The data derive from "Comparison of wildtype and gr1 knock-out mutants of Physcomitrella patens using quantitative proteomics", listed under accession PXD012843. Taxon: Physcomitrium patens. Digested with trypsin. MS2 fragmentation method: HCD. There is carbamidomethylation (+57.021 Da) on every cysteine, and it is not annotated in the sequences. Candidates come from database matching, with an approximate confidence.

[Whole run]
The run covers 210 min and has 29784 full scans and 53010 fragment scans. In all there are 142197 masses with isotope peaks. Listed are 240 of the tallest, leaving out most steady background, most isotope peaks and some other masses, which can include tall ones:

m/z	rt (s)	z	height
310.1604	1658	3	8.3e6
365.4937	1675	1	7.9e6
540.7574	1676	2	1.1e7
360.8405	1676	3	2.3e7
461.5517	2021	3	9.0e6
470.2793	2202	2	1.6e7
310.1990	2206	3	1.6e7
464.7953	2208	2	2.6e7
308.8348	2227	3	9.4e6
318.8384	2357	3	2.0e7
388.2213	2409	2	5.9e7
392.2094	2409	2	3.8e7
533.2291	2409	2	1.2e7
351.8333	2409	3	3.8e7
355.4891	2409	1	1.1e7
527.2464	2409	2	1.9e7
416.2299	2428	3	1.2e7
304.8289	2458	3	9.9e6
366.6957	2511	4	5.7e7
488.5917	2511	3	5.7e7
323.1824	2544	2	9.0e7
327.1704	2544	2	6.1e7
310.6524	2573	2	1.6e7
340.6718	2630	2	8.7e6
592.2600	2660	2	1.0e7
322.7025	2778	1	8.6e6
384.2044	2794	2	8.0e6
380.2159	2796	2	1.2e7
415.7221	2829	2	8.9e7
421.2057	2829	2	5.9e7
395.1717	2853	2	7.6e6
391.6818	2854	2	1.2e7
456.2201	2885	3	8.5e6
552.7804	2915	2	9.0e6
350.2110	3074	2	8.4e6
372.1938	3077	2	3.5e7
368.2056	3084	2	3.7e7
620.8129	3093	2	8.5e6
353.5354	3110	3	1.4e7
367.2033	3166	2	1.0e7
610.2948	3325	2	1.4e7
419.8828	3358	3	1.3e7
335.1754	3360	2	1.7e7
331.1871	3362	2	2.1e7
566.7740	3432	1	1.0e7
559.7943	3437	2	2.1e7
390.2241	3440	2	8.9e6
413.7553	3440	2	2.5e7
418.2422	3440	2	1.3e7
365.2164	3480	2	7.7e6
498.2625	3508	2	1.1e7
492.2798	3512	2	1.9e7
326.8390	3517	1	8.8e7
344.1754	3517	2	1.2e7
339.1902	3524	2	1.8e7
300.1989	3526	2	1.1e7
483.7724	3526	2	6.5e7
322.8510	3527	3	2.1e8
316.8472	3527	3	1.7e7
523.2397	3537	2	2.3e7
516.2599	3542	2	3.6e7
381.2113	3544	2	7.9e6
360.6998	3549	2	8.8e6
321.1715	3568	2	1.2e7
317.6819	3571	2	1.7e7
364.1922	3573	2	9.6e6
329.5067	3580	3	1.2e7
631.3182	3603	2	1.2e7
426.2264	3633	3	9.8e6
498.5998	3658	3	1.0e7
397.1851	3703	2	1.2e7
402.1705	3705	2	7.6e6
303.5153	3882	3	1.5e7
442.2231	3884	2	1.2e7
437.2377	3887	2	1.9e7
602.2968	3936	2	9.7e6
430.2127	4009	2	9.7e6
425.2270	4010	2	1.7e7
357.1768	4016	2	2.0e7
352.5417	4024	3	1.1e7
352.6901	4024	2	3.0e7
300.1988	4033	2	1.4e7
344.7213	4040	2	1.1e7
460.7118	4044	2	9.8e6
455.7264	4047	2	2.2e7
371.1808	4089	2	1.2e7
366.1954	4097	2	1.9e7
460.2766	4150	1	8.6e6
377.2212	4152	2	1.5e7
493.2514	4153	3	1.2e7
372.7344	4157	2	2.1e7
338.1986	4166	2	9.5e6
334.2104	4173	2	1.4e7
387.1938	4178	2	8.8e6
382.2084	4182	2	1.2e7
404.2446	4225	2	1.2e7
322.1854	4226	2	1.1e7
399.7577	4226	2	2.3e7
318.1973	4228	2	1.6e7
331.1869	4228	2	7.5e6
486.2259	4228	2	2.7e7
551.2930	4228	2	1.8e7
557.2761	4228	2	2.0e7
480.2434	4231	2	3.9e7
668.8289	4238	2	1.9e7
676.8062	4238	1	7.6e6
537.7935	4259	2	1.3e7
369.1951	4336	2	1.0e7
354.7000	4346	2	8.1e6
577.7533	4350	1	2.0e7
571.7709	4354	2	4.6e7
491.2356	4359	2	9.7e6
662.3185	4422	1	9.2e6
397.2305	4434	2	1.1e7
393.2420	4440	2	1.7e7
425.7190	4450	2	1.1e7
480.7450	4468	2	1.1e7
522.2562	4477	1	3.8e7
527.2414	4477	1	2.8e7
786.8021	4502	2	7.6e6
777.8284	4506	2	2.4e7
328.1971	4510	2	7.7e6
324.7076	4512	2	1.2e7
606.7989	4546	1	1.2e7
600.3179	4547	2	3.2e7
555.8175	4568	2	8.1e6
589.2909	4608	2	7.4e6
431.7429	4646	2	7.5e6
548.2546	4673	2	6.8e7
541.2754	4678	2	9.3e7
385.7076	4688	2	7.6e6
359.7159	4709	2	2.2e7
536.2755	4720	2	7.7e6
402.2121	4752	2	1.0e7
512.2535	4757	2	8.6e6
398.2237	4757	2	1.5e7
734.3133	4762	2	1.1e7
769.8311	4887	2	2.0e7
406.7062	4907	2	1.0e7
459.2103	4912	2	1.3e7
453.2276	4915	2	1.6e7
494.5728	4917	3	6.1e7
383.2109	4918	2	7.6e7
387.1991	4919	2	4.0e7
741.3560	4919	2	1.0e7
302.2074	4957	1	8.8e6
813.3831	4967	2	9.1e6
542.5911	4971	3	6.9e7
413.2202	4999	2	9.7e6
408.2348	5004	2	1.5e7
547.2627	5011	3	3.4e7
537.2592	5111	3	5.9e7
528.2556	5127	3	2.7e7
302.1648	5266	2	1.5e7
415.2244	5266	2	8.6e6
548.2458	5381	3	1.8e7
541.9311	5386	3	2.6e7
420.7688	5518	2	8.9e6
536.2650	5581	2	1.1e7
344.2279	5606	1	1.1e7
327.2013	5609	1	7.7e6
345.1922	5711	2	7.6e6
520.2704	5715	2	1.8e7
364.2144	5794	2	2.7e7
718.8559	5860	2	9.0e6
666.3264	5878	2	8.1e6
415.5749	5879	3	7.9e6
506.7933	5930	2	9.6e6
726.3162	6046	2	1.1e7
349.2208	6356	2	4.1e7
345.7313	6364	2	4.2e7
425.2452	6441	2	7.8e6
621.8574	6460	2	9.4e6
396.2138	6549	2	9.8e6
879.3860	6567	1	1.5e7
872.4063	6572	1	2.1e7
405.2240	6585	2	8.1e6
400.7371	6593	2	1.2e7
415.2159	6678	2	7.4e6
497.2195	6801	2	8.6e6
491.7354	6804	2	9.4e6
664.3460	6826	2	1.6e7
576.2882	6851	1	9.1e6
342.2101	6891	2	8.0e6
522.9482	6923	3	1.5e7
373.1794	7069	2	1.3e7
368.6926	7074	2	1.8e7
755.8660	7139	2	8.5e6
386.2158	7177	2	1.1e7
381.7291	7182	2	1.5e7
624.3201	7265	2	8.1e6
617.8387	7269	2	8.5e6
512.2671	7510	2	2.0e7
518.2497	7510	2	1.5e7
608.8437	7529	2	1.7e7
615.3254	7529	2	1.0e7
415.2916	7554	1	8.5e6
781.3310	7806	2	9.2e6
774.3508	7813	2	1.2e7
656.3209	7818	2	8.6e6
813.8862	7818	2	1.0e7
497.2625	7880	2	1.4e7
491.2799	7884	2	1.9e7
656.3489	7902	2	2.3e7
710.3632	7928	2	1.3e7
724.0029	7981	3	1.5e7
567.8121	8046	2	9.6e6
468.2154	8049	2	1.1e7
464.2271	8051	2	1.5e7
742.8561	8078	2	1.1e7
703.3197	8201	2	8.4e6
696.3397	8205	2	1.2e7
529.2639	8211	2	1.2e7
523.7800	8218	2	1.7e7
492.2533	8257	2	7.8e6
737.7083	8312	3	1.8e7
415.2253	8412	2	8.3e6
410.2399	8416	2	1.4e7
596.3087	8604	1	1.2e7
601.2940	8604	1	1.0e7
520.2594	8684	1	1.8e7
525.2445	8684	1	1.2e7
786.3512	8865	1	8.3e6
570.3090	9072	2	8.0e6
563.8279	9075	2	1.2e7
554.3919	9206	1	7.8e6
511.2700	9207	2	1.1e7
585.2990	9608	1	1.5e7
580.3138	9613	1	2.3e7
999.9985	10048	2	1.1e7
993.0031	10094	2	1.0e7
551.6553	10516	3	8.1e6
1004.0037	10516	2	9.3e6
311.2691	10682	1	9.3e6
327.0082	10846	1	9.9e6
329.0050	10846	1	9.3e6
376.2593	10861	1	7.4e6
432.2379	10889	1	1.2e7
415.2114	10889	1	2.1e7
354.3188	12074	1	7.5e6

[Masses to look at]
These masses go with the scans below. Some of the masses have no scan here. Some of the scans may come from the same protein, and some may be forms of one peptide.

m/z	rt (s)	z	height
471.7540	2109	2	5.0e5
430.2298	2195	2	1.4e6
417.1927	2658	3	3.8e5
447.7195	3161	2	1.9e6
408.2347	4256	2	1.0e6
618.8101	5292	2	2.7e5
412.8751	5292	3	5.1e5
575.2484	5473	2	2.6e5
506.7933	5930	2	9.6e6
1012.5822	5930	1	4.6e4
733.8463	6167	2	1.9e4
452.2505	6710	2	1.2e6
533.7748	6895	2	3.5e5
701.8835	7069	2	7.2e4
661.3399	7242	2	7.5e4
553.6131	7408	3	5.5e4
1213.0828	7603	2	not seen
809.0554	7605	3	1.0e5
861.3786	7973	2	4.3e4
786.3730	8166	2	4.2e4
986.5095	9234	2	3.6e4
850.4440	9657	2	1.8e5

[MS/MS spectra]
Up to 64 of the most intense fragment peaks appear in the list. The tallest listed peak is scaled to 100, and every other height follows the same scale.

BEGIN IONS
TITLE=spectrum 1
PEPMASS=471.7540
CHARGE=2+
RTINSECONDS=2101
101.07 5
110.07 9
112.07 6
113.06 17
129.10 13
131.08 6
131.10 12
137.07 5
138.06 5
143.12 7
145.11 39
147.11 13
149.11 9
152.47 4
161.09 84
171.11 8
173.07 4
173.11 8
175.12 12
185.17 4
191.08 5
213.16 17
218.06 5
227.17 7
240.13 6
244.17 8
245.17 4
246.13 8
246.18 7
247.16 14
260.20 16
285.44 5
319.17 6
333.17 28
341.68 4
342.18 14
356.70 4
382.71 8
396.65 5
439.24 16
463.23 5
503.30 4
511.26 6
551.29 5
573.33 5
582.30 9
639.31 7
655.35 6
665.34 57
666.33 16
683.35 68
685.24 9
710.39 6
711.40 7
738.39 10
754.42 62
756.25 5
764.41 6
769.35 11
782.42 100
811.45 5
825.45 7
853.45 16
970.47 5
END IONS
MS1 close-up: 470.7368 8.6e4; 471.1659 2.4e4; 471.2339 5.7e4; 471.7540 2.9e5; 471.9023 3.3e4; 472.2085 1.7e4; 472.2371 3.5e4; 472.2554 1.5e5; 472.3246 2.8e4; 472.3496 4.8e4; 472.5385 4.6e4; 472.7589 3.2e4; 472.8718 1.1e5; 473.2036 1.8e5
Peaks accounted for: y2 +AA at 161.09, b4 at 511.26, b5 +A at 582.30, b6 +T at 683.35, b6^2+ at 342.18, b7 +V at 782.42, b8 +A at 853.45, b6-H2O at 665.34, b6-H2O^2+ at 333.17, b7-H2O at 764.41, b7-H2O^2+ at 382.71, a6 at 655.35, a7 at 754.42, a8 at 825.45, int VA-CO at 143.12, int VA at 171.11, Q immonium at 101.07
Candidates, best first:
1) RPQEATVAA, probability 75%

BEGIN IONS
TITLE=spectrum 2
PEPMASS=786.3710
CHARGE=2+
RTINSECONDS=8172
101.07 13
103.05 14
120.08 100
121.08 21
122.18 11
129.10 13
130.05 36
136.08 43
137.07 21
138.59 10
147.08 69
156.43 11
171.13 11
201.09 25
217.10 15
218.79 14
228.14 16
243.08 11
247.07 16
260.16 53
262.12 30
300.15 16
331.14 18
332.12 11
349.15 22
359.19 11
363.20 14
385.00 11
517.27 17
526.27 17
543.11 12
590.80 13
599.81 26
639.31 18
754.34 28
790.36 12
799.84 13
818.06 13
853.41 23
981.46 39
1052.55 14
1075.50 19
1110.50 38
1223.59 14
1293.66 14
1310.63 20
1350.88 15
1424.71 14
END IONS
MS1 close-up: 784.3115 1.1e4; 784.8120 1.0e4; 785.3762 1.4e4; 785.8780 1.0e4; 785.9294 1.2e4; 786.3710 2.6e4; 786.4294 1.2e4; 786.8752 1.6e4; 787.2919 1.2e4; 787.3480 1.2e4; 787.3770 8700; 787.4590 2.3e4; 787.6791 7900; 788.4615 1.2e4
Peaks accounted for: y3 +TRS at 363.20, y5 +EF at 639.31, y6 +D at 754.34, y7 +V at 853.41, y8 +Q at 981.46, y9 +E at 1110.50, y10 +L at 1223.59, y11 +S at 1310.63, b2 +FN at 262.12, b3 +S at 349.15, b3-H2O at 331.14, b3-NH3 at 332.12, Q immonium at 101.07, F immonium at 120.08
Candidates, best first:
1) FNSLEQVDEFTRS, probability 99%

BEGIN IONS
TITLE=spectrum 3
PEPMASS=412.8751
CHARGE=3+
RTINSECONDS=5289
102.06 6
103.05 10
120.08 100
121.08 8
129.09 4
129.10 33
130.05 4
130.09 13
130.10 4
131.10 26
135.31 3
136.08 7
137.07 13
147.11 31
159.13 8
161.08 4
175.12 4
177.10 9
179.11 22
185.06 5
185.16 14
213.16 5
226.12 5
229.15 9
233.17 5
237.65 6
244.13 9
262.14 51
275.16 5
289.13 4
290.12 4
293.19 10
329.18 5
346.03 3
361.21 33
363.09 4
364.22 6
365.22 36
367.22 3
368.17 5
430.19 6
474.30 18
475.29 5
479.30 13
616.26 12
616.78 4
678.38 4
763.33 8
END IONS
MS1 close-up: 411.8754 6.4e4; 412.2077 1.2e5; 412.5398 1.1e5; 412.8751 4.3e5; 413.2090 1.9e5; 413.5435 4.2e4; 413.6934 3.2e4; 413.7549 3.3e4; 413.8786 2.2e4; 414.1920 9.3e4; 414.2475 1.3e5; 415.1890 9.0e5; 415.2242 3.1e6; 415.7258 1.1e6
Peaks accounted for: y1 +K at 147.11, y2 +D at 262.14, y3 +V at 361.21, y4 +L at 474.30, y4^2+ at 237.65, y6 +GF at 678.38, b4 at 430.19, b6 +EG at 616.26, b7 +F at 763.33, y1-H2O at 129.10, y1-NH3 at 130.09, y2-H2O at 244.13, int LV-CO at 185.16, int LV at 213.16, int KAE at 329.18, E immonium at 102.06, F immonium at 120.08
Candidates, best first:
1) DDKAEGFLVDK, probability 99%

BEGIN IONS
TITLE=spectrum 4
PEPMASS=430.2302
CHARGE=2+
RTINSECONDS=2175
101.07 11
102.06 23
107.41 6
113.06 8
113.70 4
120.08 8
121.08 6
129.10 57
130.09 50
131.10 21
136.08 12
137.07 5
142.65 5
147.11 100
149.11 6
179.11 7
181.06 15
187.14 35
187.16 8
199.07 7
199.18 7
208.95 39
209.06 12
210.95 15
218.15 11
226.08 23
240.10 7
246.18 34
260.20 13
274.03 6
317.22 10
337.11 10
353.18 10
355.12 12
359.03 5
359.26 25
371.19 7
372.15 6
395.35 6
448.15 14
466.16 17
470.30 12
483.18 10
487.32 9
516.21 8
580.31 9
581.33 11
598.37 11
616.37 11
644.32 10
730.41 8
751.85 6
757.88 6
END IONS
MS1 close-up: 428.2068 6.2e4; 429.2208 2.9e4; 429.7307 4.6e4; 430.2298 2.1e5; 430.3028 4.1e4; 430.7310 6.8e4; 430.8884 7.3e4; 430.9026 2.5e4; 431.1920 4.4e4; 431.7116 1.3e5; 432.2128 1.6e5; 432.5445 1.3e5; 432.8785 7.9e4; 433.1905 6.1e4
Peaks accounted for: y1 +K at 147.11, y2 +V at 246.18, y3 +L at 359.26, y4 +Q at 487.32, y5 +E at 616.37, y6 +N at 730.41, y1-H2O at 129.10, y1-NH3 at 130.09, y4-NH3 at 470.30, b2-H2O at 226.08, b3-H2O at 355.12, b4-H2O at 483.18, a1 at 102.06, int EQL-H2O at 353.18, int EQL at 371.19, Q immonium at 101.07
Candidates, best first:
1) ENEQLVK, probability 99%

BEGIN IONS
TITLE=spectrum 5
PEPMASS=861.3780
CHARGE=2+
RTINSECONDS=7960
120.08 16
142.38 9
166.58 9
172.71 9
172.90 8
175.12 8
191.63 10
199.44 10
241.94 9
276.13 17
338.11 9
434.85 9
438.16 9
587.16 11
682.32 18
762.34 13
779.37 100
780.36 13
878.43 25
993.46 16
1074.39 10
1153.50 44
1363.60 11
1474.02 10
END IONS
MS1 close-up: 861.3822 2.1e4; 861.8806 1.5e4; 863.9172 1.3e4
Peaks accounted for: y1 +R at 175.12, y6 at 682.32, y7 +P at 779.37, y8 +V at 878.43, y9 +D at 993.46, y10 +C at 1153.50, y7-NH3 at 762.34, b4-H2O at 438.16
Candidates, best first:
1) EDNPLCDVPGYESAR, probability 90%

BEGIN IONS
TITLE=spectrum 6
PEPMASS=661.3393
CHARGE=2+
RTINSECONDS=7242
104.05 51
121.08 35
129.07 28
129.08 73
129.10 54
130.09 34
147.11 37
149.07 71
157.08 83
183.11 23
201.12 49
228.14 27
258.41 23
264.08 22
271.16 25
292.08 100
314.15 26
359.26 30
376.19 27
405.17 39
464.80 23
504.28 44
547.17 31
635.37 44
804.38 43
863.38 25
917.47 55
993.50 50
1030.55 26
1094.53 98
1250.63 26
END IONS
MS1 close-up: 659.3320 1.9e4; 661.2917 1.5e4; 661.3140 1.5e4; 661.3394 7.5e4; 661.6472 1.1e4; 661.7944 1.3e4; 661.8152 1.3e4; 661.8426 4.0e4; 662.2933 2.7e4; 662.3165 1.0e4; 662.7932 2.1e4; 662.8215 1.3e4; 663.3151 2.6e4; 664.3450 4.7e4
Peaks accounted for: y1 +K at 147.11, y3 +IV at 359.26, y5 +FE at 635.37, y8 +DDQ at 993.50, y9 +T at 1094.53, y11 +GV at 1250.63, b2 +AG at 129.07, b3 +V at 228.14, y1-H2O at 129.10, y1-NH3 at 130.09
Candidates, best first:
1) AGVTDDQFEIVK, probability 99%

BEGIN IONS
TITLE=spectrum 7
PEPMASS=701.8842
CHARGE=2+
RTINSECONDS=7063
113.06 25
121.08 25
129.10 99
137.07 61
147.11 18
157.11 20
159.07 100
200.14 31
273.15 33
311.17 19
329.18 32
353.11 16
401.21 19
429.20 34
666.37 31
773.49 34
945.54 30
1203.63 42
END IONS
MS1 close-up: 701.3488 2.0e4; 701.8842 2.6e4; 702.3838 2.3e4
Peaks accounted for: y1 +K at 147.11, y7 at 773.49, y9 +GD at 945.54, y11 +EE at 1203.63, y12^2+ +K at 666.37, b2 +AK at 200.14, b3 +E at 329.18, y1-H2O at 129.10, b3-H2O at 311.17
Candidates, best first:
1) AKEEGDLPLVGFK, probability 99%

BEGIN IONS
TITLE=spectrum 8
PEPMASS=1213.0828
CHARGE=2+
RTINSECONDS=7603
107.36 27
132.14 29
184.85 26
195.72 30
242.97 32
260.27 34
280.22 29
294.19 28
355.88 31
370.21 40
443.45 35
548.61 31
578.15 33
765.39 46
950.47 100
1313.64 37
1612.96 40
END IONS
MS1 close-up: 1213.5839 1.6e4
Peaks accounted for: y8 at 765.39, y10 +GQ at 950.47, y13 +TYV at 1313.64, b4 at 370.21
Candidates, best first:
1) VAAQVDDGPCVTYVGQGGAGNYVK, probability 60%

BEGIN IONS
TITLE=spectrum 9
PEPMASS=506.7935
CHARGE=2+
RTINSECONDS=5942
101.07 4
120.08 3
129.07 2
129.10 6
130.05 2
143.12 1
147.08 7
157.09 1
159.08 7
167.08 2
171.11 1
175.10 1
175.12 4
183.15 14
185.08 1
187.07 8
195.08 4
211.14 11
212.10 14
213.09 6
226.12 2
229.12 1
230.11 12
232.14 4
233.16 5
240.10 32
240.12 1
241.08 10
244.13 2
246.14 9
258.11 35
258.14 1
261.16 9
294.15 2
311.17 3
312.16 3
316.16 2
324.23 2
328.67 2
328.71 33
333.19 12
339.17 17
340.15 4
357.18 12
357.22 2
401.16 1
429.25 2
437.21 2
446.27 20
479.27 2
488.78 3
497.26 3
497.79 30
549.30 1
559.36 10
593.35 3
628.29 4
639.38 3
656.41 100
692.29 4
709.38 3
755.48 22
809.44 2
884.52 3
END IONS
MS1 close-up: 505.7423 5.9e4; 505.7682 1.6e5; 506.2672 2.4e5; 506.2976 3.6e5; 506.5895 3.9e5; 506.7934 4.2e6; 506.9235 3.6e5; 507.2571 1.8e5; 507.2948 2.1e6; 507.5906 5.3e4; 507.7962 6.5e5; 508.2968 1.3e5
Peaks accounted for: y1 +R at 175.12, y2 +G at 232.14, y3 +T at 333.19, y4 +I at 446.27, y5 +L at 559.36, y6 +P at 656.41, y6^2+ at 328.71, y7 +V at 755.48, y8 +E at 884.52, b2 +QE at 258.11, b3 +V at 357.18, y3-NH3 at 316.16, y4-NH3 at 429.25, y6-NH3 at 639.38, b2-H2O at 240.10, b2-NH3 at 241.08, b3-H2O at 339.17, b4-NH3 at 437.21, b5-H2O at 549.30, a1 at 101.07, a2 at 230.11, prec-H2O^2+ at 497.79, int TG at 159.08, int PL-CO at 183.15, int PL at 211.14, int EV at 229.12, int PLI at 324.23
Candidates, best first:
1) QEVPLITGR, probability 99%

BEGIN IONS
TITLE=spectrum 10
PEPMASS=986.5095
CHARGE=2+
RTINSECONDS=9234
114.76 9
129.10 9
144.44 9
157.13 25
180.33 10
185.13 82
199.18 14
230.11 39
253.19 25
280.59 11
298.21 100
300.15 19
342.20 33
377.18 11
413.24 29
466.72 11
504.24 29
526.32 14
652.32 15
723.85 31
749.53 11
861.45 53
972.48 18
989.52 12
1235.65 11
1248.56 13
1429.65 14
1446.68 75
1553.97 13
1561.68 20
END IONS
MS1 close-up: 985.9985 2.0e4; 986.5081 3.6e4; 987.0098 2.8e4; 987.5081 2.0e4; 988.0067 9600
Peaks accounted for: y4 at 504.24, y7 +PLF at 861.45, y13 at 1446.68, y13^2+ at 723.85, b2 +LA at 185.13, b3 +I at 298.21, b5 +ID at 526.32, y1-H2O at 129.10, y8-NH3 at 972.48, y13-NH3 at 1429.65, a2 at 157.13, int IID at 342.20, int AIID at 413.24
Candidates, best first:
1) LAIIDPTSGDQPLFNENK, probability 90%

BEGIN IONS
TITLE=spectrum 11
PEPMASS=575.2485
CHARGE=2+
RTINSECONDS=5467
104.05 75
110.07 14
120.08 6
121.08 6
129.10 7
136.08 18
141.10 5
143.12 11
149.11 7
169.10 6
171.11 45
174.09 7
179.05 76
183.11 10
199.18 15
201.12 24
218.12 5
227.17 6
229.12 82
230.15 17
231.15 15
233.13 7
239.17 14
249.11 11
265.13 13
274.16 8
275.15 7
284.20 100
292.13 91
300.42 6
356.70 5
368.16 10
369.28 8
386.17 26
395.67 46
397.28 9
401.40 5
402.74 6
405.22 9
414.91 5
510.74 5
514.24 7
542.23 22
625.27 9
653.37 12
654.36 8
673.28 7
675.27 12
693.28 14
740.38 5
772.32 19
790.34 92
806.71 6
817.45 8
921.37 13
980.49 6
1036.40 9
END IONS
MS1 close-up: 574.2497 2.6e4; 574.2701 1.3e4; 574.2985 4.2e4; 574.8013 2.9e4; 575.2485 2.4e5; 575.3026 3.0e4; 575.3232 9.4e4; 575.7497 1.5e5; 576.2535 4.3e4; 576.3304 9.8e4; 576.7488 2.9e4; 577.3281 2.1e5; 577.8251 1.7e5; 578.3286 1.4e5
Peaks accounted for: y2 +TE at 249.11, y3 +H at 386.17, y6 +GSY at 693.28, y7 +P at 790.34, y7^2+ at 395.67, y8 +M at 921.37, y9 +D at 1036.40, b2 +ID at 229.12, y3-H2O at 368.16, y6-H2O at 675.27, y7-H2O at 772.32, a2 at 201.12, int PGSYH at 542.23, M immonium at 104.05, H immonium at 110.07, Y immonium at 136.08
Candidates, best first:
1) IDMPGSYHTE, probability 99%

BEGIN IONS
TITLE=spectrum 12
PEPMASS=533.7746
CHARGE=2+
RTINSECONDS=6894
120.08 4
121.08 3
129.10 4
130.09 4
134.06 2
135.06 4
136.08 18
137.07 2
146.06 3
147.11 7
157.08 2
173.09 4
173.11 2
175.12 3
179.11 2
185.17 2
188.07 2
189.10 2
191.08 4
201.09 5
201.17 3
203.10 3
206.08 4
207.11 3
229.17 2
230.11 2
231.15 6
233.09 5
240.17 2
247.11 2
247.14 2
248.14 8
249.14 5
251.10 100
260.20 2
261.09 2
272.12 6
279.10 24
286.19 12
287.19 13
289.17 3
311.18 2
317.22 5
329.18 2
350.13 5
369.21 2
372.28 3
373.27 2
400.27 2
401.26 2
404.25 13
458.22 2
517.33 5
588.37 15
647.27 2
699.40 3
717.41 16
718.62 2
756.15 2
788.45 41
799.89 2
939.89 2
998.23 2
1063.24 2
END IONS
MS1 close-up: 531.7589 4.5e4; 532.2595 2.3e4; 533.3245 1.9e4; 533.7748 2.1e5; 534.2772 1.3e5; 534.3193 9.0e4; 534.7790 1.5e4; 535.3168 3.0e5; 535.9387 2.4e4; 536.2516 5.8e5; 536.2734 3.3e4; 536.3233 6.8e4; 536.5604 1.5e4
Peaks accounted for: y1 +K at 147.11, y2 +I at 260.20, y3 +G at 317.22, y4 +S at 404.25, y5 +I at 517.33, y6 +A at 588.37, y7 +E at 717.41, y8 +A at 788.45, b2 +DY at 279.10, b3 +A at 350.13, y1-H2O at 129.10, y1-NH3 at 130.09, y7-H2O at 699.40, b2-H2O at 261.09, a2 at 251.10, int AE-CO at 173.09, int AE at 201.09, int AEA at 272.12, Y immonium at 136.08
Candidates, best first:
1) DYAEAISGIK, probability 99%

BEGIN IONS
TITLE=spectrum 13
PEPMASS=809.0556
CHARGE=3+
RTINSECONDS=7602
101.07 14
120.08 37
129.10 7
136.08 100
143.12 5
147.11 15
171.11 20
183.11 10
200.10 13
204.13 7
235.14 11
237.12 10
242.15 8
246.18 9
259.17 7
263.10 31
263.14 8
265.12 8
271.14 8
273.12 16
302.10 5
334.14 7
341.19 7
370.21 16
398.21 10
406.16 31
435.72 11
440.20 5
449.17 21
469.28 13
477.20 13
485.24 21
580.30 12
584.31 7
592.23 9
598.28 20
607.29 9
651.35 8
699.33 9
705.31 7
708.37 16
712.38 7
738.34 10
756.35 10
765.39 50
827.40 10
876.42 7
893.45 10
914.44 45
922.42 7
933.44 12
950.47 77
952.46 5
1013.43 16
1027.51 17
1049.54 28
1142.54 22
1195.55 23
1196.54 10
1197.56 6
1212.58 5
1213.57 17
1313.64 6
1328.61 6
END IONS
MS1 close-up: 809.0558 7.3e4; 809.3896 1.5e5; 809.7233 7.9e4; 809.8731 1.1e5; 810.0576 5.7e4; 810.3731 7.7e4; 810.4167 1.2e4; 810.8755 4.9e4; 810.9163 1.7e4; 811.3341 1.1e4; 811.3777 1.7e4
Peaks accounted for: y1 +K at 147.11, y2 +V at 246.18, y5 +GNY at 580.30, y6 +A at 651.35, y7 +G at 708.37, y8 +G at 765.39, y9 +Q at 893.45, y10 +G at 950.47, y11 +V at 1049.54, y12 +Y at 1212.58, y13 +T at 1313.64, b2 +VA at 171.11, b3 +A at 242.15, b4 +Q at 370.21, b5 +V at 469.28, b6 +D at 584.31, b7 +D at 699.33, b8 +G at 756.35, b10 +PC at 1013.43, b12 +VT at 1213.57, y1-H2O at 129.10, y9-NH3 at 876.42, y10-NH3 at 933.44, b8-H2O at 738.34, b12-H2O at 1195.55, b12-NH3 at 1196.54, a2 at 143.12, int AQ at 200.10, int YV-CO at 235.14, int TY-CO at 237.12, int YV at 263.14, int TY at 265.12, int AAQ at 271.14, Q immonium at 101.07, Y immonium at 136.08
Candidates, best first:
1) VAAQVDDGPCVTYVGQGGAGNYVK, probability 99%

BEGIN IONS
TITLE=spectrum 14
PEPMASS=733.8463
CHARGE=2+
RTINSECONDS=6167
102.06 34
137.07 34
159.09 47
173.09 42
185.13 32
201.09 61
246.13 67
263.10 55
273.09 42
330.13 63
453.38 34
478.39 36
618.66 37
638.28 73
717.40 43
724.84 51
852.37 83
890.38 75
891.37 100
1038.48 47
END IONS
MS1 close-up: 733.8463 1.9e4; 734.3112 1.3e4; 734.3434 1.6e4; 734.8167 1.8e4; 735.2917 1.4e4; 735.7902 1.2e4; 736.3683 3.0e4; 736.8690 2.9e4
Peaks accounted for: y6 at 638.28, y8 +VD at 852.37, y10 +SV at 1038.48, b2 +AE at 201.09, b3 +E at 330.13, a2 at 173.09, prec-H2O^2+ at 724.84, E immonium at 102.06
Candidates, best first:
1) AEEVSVVDAYGDGR, probability 90%

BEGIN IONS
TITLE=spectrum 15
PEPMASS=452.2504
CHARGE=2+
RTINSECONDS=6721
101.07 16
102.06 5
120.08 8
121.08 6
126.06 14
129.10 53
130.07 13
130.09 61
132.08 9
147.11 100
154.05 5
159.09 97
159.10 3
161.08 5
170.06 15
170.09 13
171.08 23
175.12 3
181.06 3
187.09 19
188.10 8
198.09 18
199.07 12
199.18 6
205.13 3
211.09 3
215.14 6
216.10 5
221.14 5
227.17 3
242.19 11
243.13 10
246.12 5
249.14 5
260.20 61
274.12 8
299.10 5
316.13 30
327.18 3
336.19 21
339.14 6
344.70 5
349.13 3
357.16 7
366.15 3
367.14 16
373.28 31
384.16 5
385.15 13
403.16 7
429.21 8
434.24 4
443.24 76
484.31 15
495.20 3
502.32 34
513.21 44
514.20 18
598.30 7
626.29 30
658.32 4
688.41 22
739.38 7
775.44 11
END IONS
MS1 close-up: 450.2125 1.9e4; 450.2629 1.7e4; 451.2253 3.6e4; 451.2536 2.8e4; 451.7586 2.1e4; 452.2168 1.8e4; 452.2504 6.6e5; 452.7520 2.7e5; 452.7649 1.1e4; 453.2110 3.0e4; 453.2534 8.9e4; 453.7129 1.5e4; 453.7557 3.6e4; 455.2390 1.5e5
Peaks accounted for: y1 +K at 147.11, y2 +L at 260.20, y3 +I at 373.28, y4 +E at 502.32, y5 +W at 688.41, y5^2+ at 344.70, y6 +S at 775.44, b2 +QS at 216.10, y1-H2O at 129.10, y1-NH3 at 130.09, y2-H2O at 242.19, y4-H2O at 484.31, y5-NH3^2+ at 336.19, b2-H2O at 198.09, b2-NH3 at 199.07, b3-H2O at 384.16, b3-NH3 at 385.15, b4-H2O at 513.21, b4-NH3 at 514.20, b5-H2O at 626.29, b6-H2O at 739.38, a1 at 101.07, a2 at 188.10, prec-H2O^2+ at 443.24, int IL-CO at 199.18, int EI-CO at 215.14, int IL at 227.17, int EI at 243.13, int SW-CO at 246.12, int SW at 274.12, int WE at 316.13, int SWE at 403.16, int WEI at 429.21, E immonium at 102.06, W immonium at 159.09
Candidates, best first:
1) QSWEILK, probability 98%

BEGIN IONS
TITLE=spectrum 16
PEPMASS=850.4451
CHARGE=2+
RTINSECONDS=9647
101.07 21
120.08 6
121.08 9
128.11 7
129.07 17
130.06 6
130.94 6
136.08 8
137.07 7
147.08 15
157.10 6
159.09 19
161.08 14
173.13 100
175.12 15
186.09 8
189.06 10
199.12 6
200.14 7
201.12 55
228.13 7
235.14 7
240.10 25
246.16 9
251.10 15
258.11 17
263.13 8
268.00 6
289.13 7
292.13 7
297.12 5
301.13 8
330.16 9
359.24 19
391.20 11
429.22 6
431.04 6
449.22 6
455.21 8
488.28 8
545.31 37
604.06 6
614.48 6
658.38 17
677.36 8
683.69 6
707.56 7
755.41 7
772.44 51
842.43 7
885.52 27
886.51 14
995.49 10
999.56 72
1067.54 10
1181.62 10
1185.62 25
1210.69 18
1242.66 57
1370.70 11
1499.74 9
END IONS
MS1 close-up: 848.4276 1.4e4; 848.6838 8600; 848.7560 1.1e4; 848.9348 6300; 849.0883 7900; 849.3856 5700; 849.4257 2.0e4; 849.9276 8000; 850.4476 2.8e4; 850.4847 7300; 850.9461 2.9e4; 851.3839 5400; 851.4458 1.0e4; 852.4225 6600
Peaks accounted for: y1 +R at 175.12, y2 +A at 246.16, y3 +L at 359.24, y4 +E at 488.28, y5 +G at 545.31, y6 +L at 658.38, y7 +N at 772.44, y8 +L at 885.52, y9 +N at 999.56, y10 +W at 1185.62, y11 +G at 1242.66, y12 +Q at 1370.70, y13 +E at 1499.74, b2 +SI at 201.12, b3 +E at 330.16, y7-NH3 at 755.41, y12-NH3^2+ at 677.36, a2 at 173.13, int QG at 186.09, int NL-CO at 200.14, int NL at 228.13, int EQ-H2O at 240.10, int EQ at 258.11, int WN at 301.13, Q immonium at 101.07, W immonium at 159.09
Candidates, best first:
1) SIEQGWNLNLGELAR, probability 99%

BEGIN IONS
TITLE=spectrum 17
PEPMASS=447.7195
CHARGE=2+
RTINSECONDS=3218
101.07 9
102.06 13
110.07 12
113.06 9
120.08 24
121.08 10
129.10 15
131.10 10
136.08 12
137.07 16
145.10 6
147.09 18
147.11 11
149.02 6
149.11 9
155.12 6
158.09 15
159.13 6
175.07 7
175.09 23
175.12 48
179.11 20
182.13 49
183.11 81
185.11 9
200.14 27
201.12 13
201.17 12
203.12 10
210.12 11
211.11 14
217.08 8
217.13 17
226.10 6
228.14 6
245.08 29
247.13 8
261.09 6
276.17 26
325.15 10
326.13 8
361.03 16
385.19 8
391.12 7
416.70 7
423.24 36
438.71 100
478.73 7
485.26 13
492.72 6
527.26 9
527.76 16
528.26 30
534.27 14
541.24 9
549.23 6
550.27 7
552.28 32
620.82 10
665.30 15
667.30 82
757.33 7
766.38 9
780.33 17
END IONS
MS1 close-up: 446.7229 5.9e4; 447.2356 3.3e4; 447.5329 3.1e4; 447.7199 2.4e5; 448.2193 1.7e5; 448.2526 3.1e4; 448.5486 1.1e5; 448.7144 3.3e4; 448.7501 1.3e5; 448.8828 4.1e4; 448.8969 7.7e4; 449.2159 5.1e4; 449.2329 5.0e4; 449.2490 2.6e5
Peaks accounted for: y1 +R at 175.12, y2 +T at 276.17, y3 +F at 423.24, y4 +E at 552.28, y5 +D at 667.30, y6 +V at 766.38, b2 +QV at 228.14, y1-NH3 at 158.09, y4-H2O at 534.27, b2-H2O at 210.12, b2-NH3 at 211.11, b3-H2O at 325.15, b3-NH3 at 326.13, a1 at 101.07, a2 at 200.14, prec-H2O^2+ at 438.71, int DE-CO at 217.08, int DE at 245.08, E immonium at 102.06, F immonium at 120.08
Candidates, best first:
1) QVDEFTR, probability 99%

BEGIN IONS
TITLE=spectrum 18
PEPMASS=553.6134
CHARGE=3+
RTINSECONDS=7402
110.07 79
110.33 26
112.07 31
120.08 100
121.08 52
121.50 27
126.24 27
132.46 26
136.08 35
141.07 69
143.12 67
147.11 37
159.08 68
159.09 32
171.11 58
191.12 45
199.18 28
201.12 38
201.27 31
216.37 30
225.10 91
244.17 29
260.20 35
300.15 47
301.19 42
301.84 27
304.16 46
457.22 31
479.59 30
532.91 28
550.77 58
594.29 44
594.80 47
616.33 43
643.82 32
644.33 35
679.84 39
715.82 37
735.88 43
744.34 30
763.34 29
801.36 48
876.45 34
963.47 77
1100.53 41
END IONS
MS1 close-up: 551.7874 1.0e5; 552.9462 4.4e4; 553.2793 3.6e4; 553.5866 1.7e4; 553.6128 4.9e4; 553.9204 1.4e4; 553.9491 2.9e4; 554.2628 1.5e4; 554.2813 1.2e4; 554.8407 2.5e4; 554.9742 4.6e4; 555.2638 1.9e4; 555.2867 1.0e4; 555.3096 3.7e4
Peaks accounted for: y1 +K at 147.11, y2 +L at 260.20, y6 at 616.33, b6 at 744.34, b7 +G at 801.36, b10 +LEG at 1100.53, b10^2+ at 550.77, b11^2+ +S at 594.29, y6-NH3^2+ at 300.15, H immonium at 110.07, F immonium at 120.08
Candidates, best first:
1) LHSFCVGLEGSPDLK, probability 95%

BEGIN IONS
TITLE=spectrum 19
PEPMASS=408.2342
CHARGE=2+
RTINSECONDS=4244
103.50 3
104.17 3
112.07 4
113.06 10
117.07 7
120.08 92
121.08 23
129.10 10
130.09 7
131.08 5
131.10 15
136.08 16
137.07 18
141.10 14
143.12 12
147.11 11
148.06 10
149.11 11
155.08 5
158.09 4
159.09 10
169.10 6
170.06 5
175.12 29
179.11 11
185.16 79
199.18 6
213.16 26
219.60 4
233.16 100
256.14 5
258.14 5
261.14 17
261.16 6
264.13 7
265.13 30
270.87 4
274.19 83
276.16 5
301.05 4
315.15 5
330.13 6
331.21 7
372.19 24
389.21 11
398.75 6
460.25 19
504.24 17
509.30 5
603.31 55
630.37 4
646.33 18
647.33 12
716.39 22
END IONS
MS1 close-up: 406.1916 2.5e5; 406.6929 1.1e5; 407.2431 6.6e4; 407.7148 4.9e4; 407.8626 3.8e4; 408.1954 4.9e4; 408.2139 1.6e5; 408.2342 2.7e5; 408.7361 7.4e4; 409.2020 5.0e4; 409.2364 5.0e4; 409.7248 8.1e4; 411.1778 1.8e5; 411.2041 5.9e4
Peaks accounted for: y1 +R at 175.12, y2 +V at 274.19, y3 +D at 389.21, y4 +D at 504.24, y5 +V at 603.31, y6 +L at 716.39, b2 +VL at 213.16, y1-NH3 at 158.09, a2 at 185.16, int VDD at 330.13
Candidates, best first:
1) VLVDDVR, probability 99%

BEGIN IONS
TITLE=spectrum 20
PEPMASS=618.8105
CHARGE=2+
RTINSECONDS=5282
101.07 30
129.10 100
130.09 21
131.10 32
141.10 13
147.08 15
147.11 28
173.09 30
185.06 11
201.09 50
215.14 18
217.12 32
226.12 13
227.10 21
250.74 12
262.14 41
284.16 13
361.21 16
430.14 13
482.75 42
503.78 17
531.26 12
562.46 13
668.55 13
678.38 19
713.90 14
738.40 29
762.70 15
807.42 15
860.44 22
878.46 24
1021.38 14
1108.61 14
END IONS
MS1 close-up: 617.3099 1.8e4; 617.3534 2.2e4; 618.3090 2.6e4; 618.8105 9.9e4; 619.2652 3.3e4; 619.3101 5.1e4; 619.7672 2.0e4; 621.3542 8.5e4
The same neutral mass as scan 3, at another charge and at about the same time. Shared peaks include that scan's y1, y2, y3 and y6.
Peaks accounted for: y1 +K at 147.11, y2 +D at 262.14, y3 +V at 361.21, y6 +GFL at 678.38, y7 +E at 807.42, y8 +A at 878.46, y9^2+ +K at 503.78, y1-H2O at 129.10, y1-NH3 at 130.09, y8-H2O at 860.44
Candidates, best first:
1) DDKAEGFLVDK, probability 99%

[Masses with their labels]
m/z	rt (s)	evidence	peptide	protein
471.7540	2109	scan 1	RPQEATVAA (uncertain)	ribulose-phosphate 3-epimerase (A0A2K1JTH0), if the peptide is right
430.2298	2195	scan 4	ENEQLVK	GLB0
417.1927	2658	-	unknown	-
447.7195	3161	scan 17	QVDEFTR	psbE
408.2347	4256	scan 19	VLVDDVR	6-phosphogluconate dehydrogenase, decarboxylating (A9SCV7)
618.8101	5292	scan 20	DDKAEGFLVDK	6-phosphogluconate dehydrogenase, decarboxylating (A9SCV7)
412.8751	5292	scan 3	DDKAEGFLVDK	6-phosphogluconate dehydrogenase, decarboxylating (A9SCV7)
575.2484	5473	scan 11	IDMPGSYHTE	6-phosphogluconate dehydrogenase, decarboxylating (A9SCV7)
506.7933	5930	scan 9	QEVPLITGR	psbE
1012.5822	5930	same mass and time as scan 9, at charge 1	QEVPLITGR	psbE
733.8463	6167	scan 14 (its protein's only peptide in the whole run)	AEEVSVVDAYGDGR	Bola-like protein (A9SK24) (rests on one peptide)
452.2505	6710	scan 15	QSWEILK	GLB0
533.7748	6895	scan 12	DYAEAISGIK	a variant or close relative of ribulose-phosphate 3-epimerase (A0A2K1JTH0)
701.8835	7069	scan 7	AKEEGDLPLVGFK	6-phosphogluconate dehydrogenase, decarboxylating (A9SCV7)
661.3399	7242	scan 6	AGVTDDQFEIVK	GLB0
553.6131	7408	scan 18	LHSFCVGLEGSPDLK	Asparagine synthetase [glutamine-hydrolyzing] (A0A2K1IVM2)
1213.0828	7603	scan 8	VAAQVDDGPCVTYVGQGGAGNYVK (uncertain)	6-phosphogluconate dehydrogenase, decarboxylating (A9SCV7), if the peptide is right
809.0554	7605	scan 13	VAAQVDDGPCVTYVGQGGAGNYVK	6-phosphogluconate dehydrogenase, decarboxylating (A9SCV7)
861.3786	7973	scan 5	EDNPLCDVPGYESAR	protein-synthesizing GTPase (A9TD58)
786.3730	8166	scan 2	FNSLEQVDEFTRS	psbE
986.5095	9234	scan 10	LAIIDPTSGDQPLFNENK	a variant or close relative of Asparagine synthetase [glutamine-hydrolyzing] (A0A2K1IVM2)
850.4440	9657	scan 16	SIEQGWNLNLGELAR	6-phosphogluconate dehydrogenase, decarboxylating (A9SCV7)

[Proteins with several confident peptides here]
- Scans 2, 9 and 17: 3 peptides of Cytochrome b559 subunit alpha (psbE, Q6YXL9). These scans cover residues 61-82 of its 83 residues.
- Scans 3, 7, 11, 13, 16, 19 and 20: 6 peptides of 6-phosphogluconate dehydrogenase, decarboxylating (LOC112292009, A9SCV7). These scans cover residues 54-66, 170-193, 253-263, 332-338, 360-374 and 472-481 of its 500 residues. Scan 8 may belong here too.
- Scans 4, 6 and 15: 3 peptides of Anaerobic nitrite reductase GLB0 (GLB0, Q9M630). These scans cover residues 27-40 and 122-133 of its 180 residues.
- Scans 10 and 18: 2 peptides of Asparagine synthetase [glutamine-hydrolyzing] (LOC112273559, A0A2K1IVM2) or of its close relatives.